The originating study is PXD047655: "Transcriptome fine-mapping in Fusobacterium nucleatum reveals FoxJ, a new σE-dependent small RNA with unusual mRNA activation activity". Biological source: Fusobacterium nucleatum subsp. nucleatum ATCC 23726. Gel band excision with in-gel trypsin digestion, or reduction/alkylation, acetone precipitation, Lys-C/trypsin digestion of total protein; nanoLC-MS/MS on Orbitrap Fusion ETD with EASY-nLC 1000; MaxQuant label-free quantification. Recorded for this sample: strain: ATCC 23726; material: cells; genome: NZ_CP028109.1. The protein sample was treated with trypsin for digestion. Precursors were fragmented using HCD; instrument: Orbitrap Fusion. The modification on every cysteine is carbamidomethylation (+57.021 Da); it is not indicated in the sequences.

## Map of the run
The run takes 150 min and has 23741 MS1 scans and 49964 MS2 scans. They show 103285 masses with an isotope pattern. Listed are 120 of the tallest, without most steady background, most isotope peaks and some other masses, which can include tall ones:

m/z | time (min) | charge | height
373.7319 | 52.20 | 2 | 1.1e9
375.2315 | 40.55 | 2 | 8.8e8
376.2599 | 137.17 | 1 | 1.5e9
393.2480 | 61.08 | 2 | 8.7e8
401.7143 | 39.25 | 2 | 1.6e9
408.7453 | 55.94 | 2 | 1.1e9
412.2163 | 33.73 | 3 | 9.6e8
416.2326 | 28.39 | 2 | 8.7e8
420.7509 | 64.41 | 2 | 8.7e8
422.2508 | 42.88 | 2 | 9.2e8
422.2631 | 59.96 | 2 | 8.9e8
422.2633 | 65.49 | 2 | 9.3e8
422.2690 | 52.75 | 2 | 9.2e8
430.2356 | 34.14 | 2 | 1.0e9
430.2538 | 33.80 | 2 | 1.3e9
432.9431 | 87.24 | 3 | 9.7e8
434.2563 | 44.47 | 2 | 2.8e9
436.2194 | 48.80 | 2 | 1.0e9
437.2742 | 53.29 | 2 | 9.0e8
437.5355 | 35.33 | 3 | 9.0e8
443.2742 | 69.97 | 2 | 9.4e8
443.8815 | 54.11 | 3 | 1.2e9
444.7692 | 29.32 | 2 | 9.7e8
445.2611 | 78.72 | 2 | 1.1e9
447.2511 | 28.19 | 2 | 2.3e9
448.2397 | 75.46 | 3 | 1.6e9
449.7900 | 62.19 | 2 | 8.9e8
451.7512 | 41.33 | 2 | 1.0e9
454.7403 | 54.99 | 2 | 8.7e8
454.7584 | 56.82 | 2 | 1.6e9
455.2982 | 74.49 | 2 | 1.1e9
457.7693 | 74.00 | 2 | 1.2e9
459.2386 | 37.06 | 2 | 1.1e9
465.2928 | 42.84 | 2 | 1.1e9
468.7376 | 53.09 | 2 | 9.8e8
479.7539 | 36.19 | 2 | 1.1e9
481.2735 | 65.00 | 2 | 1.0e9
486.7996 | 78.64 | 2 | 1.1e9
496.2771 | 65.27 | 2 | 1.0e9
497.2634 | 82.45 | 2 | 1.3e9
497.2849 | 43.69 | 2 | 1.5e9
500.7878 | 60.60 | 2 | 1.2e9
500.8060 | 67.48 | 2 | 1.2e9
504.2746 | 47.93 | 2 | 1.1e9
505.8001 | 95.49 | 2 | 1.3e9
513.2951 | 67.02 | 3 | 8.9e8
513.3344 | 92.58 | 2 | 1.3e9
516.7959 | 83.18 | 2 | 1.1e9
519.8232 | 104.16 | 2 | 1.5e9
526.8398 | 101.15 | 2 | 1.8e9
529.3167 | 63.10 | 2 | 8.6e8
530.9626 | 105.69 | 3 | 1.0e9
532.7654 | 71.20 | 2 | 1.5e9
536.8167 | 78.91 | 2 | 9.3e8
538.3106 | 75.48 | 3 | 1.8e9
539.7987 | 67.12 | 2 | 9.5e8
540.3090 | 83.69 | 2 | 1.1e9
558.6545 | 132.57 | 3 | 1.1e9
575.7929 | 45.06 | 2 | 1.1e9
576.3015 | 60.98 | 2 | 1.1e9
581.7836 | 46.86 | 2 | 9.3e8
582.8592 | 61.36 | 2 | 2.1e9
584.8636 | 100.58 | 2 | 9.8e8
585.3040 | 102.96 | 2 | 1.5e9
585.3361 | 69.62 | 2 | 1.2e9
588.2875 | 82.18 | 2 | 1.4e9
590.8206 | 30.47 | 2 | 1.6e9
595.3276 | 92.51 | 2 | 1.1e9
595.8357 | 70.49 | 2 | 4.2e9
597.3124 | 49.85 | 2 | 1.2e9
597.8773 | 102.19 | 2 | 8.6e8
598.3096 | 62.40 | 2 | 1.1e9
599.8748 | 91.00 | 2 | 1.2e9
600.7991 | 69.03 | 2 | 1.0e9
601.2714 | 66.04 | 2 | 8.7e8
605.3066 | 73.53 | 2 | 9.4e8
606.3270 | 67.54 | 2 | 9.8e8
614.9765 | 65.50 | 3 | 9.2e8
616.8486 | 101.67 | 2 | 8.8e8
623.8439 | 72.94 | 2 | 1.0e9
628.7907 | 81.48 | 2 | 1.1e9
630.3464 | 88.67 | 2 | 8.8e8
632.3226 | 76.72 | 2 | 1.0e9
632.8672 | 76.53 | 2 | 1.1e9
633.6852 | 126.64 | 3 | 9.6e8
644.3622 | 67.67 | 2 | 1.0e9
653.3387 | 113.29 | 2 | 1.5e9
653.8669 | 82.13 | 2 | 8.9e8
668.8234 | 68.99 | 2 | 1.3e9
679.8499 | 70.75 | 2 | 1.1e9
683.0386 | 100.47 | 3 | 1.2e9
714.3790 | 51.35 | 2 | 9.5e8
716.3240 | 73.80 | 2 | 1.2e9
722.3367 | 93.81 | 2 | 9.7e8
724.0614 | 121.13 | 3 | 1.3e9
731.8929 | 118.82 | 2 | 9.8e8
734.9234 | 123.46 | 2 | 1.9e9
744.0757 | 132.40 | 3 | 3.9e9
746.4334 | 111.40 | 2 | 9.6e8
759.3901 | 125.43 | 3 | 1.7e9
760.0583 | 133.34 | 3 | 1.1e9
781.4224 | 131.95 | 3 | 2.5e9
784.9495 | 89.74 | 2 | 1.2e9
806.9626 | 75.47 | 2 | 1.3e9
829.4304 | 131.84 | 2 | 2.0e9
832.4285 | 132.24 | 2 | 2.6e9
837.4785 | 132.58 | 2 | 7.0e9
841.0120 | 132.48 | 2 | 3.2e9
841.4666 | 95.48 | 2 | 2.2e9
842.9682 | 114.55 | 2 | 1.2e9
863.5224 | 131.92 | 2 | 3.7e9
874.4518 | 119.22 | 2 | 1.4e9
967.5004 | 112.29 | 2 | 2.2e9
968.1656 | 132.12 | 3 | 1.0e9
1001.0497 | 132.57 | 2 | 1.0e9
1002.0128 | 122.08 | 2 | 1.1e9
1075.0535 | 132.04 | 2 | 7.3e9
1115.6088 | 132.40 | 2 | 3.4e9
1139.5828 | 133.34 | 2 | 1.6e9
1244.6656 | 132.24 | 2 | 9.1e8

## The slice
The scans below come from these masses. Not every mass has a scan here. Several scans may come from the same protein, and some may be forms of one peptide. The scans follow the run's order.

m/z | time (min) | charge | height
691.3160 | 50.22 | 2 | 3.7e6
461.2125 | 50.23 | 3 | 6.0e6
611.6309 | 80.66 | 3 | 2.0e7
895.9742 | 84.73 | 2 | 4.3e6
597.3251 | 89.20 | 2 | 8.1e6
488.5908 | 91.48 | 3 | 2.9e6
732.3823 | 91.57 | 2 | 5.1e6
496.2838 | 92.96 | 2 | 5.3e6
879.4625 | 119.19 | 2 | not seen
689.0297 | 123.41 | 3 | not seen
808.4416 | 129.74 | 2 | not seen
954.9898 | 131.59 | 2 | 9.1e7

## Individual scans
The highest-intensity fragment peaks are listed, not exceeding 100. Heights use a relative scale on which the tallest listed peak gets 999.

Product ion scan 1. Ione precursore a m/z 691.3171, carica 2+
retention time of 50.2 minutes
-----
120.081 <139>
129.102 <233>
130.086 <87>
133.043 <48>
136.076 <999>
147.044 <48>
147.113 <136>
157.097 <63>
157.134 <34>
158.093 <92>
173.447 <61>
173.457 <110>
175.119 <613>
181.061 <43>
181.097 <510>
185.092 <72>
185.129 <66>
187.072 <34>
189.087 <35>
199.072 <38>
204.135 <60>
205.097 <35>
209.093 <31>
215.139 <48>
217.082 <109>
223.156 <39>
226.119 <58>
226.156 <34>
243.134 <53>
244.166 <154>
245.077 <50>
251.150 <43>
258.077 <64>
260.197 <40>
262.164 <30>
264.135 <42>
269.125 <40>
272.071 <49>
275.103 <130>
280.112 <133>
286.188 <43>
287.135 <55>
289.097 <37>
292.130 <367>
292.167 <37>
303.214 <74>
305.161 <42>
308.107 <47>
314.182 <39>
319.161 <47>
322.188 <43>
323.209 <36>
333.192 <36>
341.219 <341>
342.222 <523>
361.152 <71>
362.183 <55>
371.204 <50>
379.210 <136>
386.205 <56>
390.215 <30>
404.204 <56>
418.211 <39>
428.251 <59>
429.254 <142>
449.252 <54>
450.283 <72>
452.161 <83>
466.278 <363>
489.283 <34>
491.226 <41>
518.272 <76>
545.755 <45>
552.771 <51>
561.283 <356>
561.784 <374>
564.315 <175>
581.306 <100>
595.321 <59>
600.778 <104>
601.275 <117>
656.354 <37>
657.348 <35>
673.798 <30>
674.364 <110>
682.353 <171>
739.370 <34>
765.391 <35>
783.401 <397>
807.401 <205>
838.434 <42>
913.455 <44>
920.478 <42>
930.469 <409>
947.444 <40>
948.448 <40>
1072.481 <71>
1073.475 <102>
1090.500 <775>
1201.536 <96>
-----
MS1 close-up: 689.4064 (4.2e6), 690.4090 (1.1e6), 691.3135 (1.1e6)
Annotation: 175.12 y1, 303.21 y2, 466.28 y3, 581.31 y4, 682.35 y5, 783.40 y6, 930.47 y7, 1090.50 y8, 545.76 y8^2+, 292.13 b2, 452.16 b3, 158.09 y1-NH3, 286.19 y2-NH3, 449.25 y3-NH3, 765.39 y6-H2O, 1072.48 y8-H2O, 1073.48 y8-NH3, 1201.54 y9-NH3, 600.78 y9-H2O^2+, 601.28 y9-NH3^2+, 275.10 b2-NH3, 264.14 a2, 189.09 internal TD-CO, 199.07 internal TD-H2O, 217.08 internal TD, 280.11 internal CF-CO, 289.10 internal QC, 292.17 internal YK, 308.11 internal CF, 120.08 immonium F, 133.04 immonium C(cam), 136.08 immonium Y
Peptide call: YQCFTTDYKR (confidence 0.99)
Protein: site-specific DNA-methyltransferase (adenine-specific) (HMPREF0397_1795, D5RF10)

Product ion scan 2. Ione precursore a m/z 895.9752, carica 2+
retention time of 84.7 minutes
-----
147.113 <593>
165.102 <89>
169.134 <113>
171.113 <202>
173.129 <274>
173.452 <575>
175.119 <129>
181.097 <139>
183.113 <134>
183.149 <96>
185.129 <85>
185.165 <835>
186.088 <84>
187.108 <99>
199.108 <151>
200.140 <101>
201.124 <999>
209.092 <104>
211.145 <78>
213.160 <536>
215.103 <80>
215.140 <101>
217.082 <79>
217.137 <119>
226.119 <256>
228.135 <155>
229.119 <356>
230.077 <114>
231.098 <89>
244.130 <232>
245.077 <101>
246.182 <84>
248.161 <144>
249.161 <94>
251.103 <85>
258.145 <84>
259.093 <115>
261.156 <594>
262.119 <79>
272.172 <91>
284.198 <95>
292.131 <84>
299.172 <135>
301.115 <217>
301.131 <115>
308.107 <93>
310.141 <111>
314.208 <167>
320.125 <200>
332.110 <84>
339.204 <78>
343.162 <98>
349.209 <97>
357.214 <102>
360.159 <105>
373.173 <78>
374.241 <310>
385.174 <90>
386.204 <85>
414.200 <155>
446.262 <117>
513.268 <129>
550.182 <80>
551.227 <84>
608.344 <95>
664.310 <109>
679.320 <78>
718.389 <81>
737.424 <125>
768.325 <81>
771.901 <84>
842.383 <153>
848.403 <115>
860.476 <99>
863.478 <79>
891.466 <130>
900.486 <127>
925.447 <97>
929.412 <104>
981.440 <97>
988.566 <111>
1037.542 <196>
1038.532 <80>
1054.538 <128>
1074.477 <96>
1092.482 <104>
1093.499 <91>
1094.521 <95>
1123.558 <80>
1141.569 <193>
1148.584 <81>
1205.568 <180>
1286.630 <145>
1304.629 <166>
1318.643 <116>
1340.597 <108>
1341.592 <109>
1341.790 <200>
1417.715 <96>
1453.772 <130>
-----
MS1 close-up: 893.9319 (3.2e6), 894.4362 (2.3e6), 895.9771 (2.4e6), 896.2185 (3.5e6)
Annotation: 147.11 y1, 261.16 y2, 374.24 y3, 737.42 y6, 900.49 y7, 1037.54 y8, 213.16 b2, 284.20 b3, 513.27 b5, 891.47 b8, 1054.54 b9, 1141.57 b10, 1304.63 b11, 1417.72 b12, 244.13 y2-NH3, 357.21 y3-NH3, 1148.58 y9-NH3, 608.34 b6-H2O, 1123.56 b10-H2O, 1286.63 b11-H2O, 185.17 a2, 863.48 a8, 299.17 internal IAN, 301.12 internal AND, 343.16 internal NDI, 414.20 internal IAND, 551.23 internal HYSY
Peptide call: VIANDIQHYSYILNK (confidence 0.99)
Protein: site-specific DNA-methyltransferase (adenine-specific) (HMPREF0397_1795, D5RF10)

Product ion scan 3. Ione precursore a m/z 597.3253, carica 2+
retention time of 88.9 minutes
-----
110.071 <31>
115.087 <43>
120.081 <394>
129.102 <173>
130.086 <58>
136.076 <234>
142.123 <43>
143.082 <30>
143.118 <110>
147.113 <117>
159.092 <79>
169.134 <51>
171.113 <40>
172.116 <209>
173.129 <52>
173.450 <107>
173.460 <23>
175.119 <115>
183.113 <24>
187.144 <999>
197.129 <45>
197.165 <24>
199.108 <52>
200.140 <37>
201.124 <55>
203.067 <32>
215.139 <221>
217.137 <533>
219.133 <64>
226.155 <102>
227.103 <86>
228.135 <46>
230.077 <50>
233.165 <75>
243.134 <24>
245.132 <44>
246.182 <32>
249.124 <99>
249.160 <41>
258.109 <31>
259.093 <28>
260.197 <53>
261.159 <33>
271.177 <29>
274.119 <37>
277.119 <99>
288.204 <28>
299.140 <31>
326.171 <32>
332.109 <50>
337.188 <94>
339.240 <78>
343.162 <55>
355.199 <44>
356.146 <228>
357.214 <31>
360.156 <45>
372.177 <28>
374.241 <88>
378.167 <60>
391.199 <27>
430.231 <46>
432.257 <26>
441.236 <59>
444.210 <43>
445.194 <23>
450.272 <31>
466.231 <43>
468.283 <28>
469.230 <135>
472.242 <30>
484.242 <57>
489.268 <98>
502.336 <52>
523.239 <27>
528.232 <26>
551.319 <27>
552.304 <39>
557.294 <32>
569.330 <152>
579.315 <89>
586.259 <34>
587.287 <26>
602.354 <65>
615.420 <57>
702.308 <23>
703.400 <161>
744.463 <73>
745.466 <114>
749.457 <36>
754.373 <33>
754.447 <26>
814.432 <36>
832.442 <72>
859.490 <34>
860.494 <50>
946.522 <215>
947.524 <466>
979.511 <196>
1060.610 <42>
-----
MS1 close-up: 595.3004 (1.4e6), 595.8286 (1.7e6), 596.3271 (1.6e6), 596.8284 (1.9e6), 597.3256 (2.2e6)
Annotation: 147.11 y1, 260.20 y2, 374.24 y3, 489.27 y4, 602.35 y5, 703.40 y6, 832.44 y7, 979.51 y8, 215.14 b2, 129.10 y1-H2O, 130.09 y1-NH3, 357.21 y3-NH3, 472.24 y4-NH3, 814.43 y7-H2O, 197.13 b2-H2O, 187.14 a2, 343.16 internal IDN, 360.16 internal FET-H2O, 378.17 internal FET, 444.21 internal TIDN, 120.08 immonium F
Peptide call: TIFETIDNIK (confidence 0.99)
Protein: Diguanylate phosphodiesterase (HMPREF0397_1836, D5RF50)
Further peaks fit a co-eluting peptide: MISDEITILR (2+, m/z 595.83): 175.12 y1, 245.13 b2, 288.20 y2, 502.34 y4, 615.42 y5, 744.46 y6, 859.49 y7, 946.52 y8

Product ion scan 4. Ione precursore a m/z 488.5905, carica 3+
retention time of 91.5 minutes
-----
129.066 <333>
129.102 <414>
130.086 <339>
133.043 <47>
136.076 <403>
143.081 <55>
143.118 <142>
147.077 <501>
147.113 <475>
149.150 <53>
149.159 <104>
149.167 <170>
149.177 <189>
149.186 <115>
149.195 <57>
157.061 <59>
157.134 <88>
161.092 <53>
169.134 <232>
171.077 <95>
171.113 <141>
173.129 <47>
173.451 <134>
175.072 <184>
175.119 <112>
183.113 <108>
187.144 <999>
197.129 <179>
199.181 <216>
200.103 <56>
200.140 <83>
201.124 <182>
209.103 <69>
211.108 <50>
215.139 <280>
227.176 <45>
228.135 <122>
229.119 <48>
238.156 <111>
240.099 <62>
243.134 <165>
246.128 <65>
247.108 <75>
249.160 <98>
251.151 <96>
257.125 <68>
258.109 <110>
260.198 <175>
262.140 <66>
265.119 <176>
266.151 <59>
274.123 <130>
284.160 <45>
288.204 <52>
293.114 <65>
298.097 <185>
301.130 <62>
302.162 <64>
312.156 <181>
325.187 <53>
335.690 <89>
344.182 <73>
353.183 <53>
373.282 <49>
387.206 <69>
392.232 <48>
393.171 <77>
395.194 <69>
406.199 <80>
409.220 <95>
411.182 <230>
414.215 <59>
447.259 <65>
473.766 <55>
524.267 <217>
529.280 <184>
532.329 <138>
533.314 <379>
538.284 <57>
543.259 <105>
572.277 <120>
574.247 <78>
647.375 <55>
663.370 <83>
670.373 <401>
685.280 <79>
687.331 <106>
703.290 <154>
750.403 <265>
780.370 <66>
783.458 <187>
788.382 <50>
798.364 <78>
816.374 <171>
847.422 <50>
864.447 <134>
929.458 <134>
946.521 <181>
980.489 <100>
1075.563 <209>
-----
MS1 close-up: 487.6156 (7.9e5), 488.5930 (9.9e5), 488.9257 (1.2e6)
Annotation: 147.11 y1, 260.20 y2, 373.28 y3, 187.14 y3^2+, 533.31 y4, 670.37 y5, 335.69 y5^2+, 783.46 y6, 392.23 y6^2+, 946.52 y7, 473.77 y7^2+, 1075.56 y8, 538.28 y8^2+, 175.07 b2, 129.10 y1-H2O, 130.09 y1-NH3, 529.28 y8-H2O^2+, 157.06 b2-H2O, 258.11 b3-H2O, 147.08 a2, 344.18 internal TIE, 387.21 internal CLI, 406.20 internal IEY, 411.18 internal LHC, 414.22 internal YLH, 524.27 internal LHCL, 543.26 internal EYLH, 574.25 internal YLHC, 133.04 immonium C(cam), 136.08 immonium Y
Peptide call: SSTIEYLHCLIK (confidence 0.99)
Protein: site-specific DNA-methyltransferase (adenine-specific) (HMPREF0397_1795, D5RF10)

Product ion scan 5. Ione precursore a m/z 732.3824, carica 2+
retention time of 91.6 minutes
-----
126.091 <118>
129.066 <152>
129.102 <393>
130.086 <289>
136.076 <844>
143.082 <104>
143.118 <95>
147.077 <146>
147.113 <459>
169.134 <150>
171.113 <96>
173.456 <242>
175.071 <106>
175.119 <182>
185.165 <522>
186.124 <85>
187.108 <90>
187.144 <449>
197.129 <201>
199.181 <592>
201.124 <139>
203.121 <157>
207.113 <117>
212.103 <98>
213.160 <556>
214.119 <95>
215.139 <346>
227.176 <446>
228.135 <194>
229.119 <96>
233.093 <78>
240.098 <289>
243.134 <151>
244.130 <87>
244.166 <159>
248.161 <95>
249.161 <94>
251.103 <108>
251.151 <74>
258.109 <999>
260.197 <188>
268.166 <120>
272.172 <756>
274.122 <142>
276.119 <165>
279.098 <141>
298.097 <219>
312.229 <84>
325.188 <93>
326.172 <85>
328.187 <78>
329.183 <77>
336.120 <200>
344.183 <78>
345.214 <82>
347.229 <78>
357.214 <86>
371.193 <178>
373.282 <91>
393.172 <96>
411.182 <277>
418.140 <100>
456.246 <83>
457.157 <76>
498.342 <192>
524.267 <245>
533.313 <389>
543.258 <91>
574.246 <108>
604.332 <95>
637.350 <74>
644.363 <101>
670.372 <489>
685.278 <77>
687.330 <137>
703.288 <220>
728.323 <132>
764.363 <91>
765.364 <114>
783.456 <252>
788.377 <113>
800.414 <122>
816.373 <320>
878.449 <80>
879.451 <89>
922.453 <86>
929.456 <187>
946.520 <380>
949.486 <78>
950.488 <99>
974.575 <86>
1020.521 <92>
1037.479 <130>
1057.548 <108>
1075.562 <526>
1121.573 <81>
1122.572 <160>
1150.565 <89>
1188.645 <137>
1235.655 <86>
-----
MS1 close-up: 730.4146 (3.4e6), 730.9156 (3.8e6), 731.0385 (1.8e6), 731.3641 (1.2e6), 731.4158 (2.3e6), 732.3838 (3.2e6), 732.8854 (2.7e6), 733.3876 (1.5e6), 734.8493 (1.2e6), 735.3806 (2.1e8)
The same neutral mass as scan 4, at another charge and at about the same time. Shared peaks include that scan's y1, y2, y3, y4, y5, y6, y7 and y8.
Annotation: 147.11 y1, 260.20 y2, 373.28 y3, 533.31 y4, 670.37 y5, 783.46 y6, 946.52 y7, 1075.56 y8, 1188.65 y9, 175.07 b2, 276.12 b3, 129.10 y1-H2O, 130.09 y1-NH3, 1057.55 y8-H2O, 258.11 b3-H2O, 371.19 b4-H2O, 147.08 a2, 326.17 internal TIE-H2O, 344.18 internal TIE, 411.18 internal LHC, 524.27 internal LHCL, 543.26 internal EYLH, 574.25 internal YLHC, 136.08 immonium Y
Peptide call: SSTIEYLHCLIK (confidence 0.99)
Protein: site-specific DNA-methyltransferase (adenine-specific) (HMPREF0397_1795, D5RF10)

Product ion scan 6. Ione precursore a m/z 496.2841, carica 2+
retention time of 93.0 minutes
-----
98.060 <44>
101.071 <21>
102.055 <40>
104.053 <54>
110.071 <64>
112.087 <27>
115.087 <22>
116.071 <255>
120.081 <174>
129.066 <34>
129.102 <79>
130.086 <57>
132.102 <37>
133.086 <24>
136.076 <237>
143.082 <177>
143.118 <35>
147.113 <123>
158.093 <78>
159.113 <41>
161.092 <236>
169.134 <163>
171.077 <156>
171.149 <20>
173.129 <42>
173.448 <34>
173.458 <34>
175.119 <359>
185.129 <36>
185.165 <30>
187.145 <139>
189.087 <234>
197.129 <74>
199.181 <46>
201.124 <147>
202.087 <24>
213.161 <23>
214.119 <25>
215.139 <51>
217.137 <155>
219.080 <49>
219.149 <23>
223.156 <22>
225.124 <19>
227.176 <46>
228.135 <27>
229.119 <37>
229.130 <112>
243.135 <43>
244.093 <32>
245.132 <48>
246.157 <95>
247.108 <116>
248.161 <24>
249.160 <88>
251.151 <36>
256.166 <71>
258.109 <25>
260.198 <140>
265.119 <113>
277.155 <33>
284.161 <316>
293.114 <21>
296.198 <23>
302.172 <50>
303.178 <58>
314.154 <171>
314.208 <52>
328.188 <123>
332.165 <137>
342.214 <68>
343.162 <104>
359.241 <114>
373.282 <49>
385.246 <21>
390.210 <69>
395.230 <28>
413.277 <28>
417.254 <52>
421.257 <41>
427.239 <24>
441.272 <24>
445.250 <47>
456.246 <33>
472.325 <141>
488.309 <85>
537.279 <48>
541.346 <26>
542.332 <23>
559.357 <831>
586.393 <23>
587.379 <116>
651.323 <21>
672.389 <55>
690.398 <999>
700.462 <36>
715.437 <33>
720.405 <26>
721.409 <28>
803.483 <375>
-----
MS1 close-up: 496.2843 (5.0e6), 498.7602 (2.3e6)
Annotation: 175.12 y1, 246.16 y2, 359.24 y3, 472.33 y4, 559.36 y5, 690.40 y6, 803.48 y7, 189.09 b2, 302.17 b3, 158.09 y1-NH3, 229.13 y2-NH3, 342.21 y3-NH3, 541.35 y5-H2O, 542.33 y5-NH3, 672.39 y6-H2O, 171.08 b2-H2O, 284.16 b3-H2O, 161.09 a2, 173.13 internal SL-CO, 185.13 internal IA, 187.15 internal TI-CO, 197.13 internal TI-H2O, 199.18 internal LI-CO, 201.12 internal SL, 215.14 internal TI, 217.14 internal IM-CO, 219.08 internal MS, 227.18 internal LI, 245.13 internal IM, 296.20 internal SLI-H2O, 314.15 internal IMS-H2O, 314.21 internal SLI, 332.17 internal IMS, 385.25 internal SLIA, 445.25 internal IMSL, 104.05 immonium M, 112.09 immonium R-NH3
Peptide call: STIMSLIAR (confidence 0.99)
Protein: ABC transporter, ATP-binding protein (HMPREF0397_0258, D5RAM3)
Further peaks fit a co-eluting peptide: GLIHIGEINFSAGR (3+, m/z 495.27): 303.18 y3, 390.21 y4, 421.26 b4, 537.28 y5, 651.32 y6, 720.41 b7

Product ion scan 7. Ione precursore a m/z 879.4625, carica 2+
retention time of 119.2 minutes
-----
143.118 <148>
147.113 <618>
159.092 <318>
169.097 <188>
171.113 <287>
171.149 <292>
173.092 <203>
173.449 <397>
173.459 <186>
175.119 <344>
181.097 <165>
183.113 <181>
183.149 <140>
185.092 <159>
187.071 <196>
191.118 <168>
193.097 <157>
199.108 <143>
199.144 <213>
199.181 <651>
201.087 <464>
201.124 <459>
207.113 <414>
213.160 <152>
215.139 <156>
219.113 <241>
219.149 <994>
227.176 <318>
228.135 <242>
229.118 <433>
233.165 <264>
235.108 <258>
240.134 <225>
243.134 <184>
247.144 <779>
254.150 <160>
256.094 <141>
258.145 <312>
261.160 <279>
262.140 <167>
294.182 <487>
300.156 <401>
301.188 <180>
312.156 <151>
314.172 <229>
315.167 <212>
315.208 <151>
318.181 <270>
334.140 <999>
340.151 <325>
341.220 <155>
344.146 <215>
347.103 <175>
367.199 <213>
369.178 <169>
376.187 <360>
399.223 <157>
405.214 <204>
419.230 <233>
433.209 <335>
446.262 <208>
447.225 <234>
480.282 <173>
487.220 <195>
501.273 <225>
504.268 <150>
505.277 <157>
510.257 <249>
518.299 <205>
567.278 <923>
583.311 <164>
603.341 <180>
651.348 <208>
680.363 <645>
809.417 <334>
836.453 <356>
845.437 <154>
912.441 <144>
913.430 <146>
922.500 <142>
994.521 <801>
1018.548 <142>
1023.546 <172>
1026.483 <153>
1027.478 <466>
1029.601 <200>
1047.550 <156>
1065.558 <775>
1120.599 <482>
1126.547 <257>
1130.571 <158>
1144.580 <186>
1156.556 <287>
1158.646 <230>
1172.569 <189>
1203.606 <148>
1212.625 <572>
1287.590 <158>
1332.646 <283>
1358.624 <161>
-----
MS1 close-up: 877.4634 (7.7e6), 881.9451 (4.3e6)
Annotation: 147.11 y1, 294.18 y2, 510.26 y4, 567.28 y5, 680.36 y6, 836.45 y8, 994.52 y10, 1065.56 y11, 1212.63 y12, 247.14 b2, 318.18 b3, 433.21 b4, 405.21 y3-H2O, 1047.55 y11-H2O, 219.15 a2, 240.13 internal TGV-H2O, 258.15 internal TGV, 300.16 internal ADL, 315.17 internal GTGV, 334.14 internal FAD, 376.19 internal DLF, 447.23 internal FADL
Peptide call: VFADLFAGTGVIGSEFK (confidence 0.99)
Protein: site-specific DNA-methyltransferase (adenine-specific) (HMPREF0397_1795, D5RF10)

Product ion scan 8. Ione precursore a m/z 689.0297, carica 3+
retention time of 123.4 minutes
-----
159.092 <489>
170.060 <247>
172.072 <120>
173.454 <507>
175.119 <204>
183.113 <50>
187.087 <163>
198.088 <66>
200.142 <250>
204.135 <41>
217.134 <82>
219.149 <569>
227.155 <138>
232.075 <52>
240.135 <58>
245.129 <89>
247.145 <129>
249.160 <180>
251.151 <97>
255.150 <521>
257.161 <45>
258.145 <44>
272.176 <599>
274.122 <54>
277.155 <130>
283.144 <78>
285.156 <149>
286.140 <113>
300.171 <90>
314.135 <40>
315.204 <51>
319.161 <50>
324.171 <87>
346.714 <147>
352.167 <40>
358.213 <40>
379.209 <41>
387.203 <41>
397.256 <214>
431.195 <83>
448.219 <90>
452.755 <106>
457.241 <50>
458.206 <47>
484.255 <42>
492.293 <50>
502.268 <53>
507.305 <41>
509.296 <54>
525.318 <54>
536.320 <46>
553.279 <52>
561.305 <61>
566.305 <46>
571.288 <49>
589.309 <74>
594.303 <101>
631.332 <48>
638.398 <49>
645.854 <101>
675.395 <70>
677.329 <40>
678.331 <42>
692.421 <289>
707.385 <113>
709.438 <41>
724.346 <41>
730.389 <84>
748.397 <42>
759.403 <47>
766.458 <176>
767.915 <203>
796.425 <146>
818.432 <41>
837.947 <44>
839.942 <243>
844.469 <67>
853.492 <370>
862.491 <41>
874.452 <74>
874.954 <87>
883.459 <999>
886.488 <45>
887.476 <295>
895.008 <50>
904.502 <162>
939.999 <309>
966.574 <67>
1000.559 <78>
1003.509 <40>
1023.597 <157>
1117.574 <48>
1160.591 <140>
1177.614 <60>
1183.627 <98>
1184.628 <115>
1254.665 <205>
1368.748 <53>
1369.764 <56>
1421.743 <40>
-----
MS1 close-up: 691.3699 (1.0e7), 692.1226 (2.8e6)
Annotation: 175.12 y1, 692.42 y5, 346.71 y5^2+, 904.50 y7, 452.76 y7^2+, 509.30 y8^2+, 1177.61 y9, 589.31 y9^2+, 645.85 y10^2+, 767.92 y12^2+, 796.43 y13^2+, 839.94 y14^2+, 883.46 y15^2+, 940.00 y16^2+, 300.17 b2, 387.20 b3, 675.40 y5-NH3, 886.49 y7-H2O, 887.48 y7-NH3, 1000.56 y8-NH3, 1160.59 y9-NH3, 759.40 y12-NH3^2+, 874.45 y15-H2O^2+, 272.18 a2, 217.13 internal PF-CO, 245.13 internal PF, 274.12 internal LC, 314.14 internal PDT, 358.21 internal PFL, 631.33 internal PFLCI, 730.39 internal PDTIFR, 159.09 immonium W, 874.95 y15-H2O^2+ 13C
Peptide call: WLSSGPFLCIPDTIFRR (confidence 0.99)
Protein: Diguanylate phosphodiesterase (HMPREF0397_1836, D5RF50)
Further peaks fit a co-eluting peptide: FVGNLYIACGISGALQHLK (3+, m/z 687.70): 247.15 b2, 397.26 y3, 525.32 y4, 638.40 y5, 709.44 y6, 766.46 y7, 853.49 y8, 966.57 y9, 1023.60 y10, 1183.63 y11, 1254.67 y12

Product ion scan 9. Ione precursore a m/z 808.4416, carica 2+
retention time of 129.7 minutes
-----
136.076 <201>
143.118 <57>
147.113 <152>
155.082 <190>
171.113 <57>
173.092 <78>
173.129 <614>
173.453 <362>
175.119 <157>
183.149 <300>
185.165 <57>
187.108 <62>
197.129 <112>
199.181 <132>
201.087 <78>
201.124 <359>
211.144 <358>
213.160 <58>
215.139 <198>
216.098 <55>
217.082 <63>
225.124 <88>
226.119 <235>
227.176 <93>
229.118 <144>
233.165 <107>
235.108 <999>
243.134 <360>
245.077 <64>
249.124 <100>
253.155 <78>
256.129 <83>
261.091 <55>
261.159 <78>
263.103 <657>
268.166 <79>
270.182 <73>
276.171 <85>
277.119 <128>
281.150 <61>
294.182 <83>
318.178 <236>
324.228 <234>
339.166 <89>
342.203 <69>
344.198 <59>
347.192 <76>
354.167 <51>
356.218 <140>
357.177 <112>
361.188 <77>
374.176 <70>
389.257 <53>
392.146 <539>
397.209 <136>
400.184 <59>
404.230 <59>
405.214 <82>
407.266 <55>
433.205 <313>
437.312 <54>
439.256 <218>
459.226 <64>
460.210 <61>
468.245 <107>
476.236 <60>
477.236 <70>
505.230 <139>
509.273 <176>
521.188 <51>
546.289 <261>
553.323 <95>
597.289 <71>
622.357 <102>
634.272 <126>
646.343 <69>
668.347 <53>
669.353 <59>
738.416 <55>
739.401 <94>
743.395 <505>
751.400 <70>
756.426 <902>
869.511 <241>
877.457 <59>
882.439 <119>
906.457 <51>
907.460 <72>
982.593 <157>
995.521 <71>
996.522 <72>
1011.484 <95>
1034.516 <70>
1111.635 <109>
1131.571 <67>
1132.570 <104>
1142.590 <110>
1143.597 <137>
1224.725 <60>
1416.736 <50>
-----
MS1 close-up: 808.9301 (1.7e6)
Annotation: 147.11 y1, 261.16 y2, 318.18 y3, 433.21 y4, 546.29 y5, 756.43 y7, 869.51 y8, 982.59 y9, 1111.64 y10, 1224.73 y11, 263.10 b2, 392.15 b3, 505.23 b4, 634.27 b5, 738.42 y7-H2O, 739.40 y7-NH3, 235.11 a2, 477.24 a4, 324.23 internal LLP, 342.20 internal IID, 356.22 internal LEL, 400.18 internal IDGN, 437.31 internal LLPI, 439.26 internal PIID
Peptide call: DFELELLPIIDGNK (confidence 0.90)
Protein: site-specific DNA-methyltransferase (adenine-specific) (HMPREF0397_1795, D5RF10)

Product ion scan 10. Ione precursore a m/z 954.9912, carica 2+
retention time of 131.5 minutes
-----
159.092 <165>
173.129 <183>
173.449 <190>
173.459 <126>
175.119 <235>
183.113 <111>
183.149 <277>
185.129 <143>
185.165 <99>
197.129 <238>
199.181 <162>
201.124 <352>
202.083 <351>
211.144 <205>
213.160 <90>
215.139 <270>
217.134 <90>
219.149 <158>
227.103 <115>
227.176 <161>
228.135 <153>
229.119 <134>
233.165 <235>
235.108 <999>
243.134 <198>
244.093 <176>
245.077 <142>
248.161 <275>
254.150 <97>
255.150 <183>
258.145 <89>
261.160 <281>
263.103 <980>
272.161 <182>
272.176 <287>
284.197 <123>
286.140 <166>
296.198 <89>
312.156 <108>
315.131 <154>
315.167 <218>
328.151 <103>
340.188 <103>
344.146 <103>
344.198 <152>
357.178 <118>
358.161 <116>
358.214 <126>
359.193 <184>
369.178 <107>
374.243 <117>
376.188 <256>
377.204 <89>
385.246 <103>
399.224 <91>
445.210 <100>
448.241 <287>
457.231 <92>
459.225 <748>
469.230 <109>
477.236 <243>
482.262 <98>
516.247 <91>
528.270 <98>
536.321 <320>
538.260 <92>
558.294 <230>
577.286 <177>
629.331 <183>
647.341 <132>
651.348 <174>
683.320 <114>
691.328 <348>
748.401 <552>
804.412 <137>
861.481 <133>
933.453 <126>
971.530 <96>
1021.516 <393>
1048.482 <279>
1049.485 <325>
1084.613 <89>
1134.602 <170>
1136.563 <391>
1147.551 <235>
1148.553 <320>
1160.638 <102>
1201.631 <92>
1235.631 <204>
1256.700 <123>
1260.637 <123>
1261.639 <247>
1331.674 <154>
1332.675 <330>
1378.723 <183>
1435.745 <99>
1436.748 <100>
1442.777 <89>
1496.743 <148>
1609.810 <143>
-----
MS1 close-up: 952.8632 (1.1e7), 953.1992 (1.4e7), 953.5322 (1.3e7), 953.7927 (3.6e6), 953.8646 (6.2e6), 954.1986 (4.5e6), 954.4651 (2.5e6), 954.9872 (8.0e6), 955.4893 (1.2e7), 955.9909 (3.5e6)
Compared with scan 8, the neutral mass is about 156.10 Da lighter. Shared peaks include scan 8's y1. Shifted by that mass: that scan's y5 to 536.32 (y4 here), y7 to 748.40 (y6 here), y9 to 1021.52 (y8 here).
Annotation: 175.12 y1, 536.32 y4, 651.35 y5, 748.40 y6, 861.48 y7, 1021.52 y8, 1134.60 y9, 1378.72 y11, 1435.75 y12, 1609.81 y14, 272.18 a2, 159.09 immonium W, 1436.75 y12 13C
Peptide call: WLSSGPFLCIPDTIFR (confidence 0.99)
Protein: Diguanylate phosphodiesterase (HMPREF0397_1836, D5RF50)

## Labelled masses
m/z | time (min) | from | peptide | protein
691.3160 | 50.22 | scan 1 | YQCFTTDYKR | site-specific DNA-methyltransferase (adenine-specific) (D5RF10)
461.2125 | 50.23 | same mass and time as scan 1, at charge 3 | YQCFTTDYKR | site-specific DNA-methyltransferase (adenine-specific) (D5RF10)
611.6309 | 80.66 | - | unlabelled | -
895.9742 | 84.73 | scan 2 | VIANDIQHYSYILNK | site-specific DNA-methyltransferase (adenine-specific) (D5RF10)
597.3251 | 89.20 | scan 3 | TIFETIDNIK | Diguanylate phosphodiesterase (D5RF50)
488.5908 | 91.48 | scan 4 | SSTIEYLHCLIK | site-specific DNA-methyltransferase (adenine-specific) (D5RF10)
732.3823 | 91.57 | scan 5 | SSTIEYLHCLIK | site-specific DNA-methyltransferase (adenine-specific) (D5RF10)
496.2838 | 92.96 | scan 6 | STIMSLIAR | ABC transporter, ATP-binding protein (D5RAM3)
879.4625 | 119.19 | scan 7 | VFADLFAGTGVIGSEFK | site-specific DNA-methyltransferase (adenine-specific) (D5RF10)
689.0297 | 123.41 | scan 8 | WLSSGPFLCIPDTIFRR | Diguanylate phosphodiesterase (D5RF50)
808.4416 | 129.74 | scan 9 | DFELELLPIIDGNK | site-specific DNA-methyltransferase (adenine-specific) (D5RF10)
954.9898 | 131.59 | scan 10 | WLSSGPFLCIPDTIFR | Diguanylate phosphodiesterase (D5RF50)

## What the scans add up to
- Scans 1, 2, 4, 5, 7 and 9: 5 peptides of site-specific DNA-methyltransferase (adenine-specific) (HMPREF0397_1795, D5RF10). These scans cover residues 30-46, 52-66, 172-185, 298-307 and 321-332 of its 333 residues.
- Scans 3, 8 and 10: 3 peptides of Diguanylate phosphodiesterase (HMPREF0397_1836, D5RF50). These scans cover residues 75-84 and 123-139 of its 360 residues.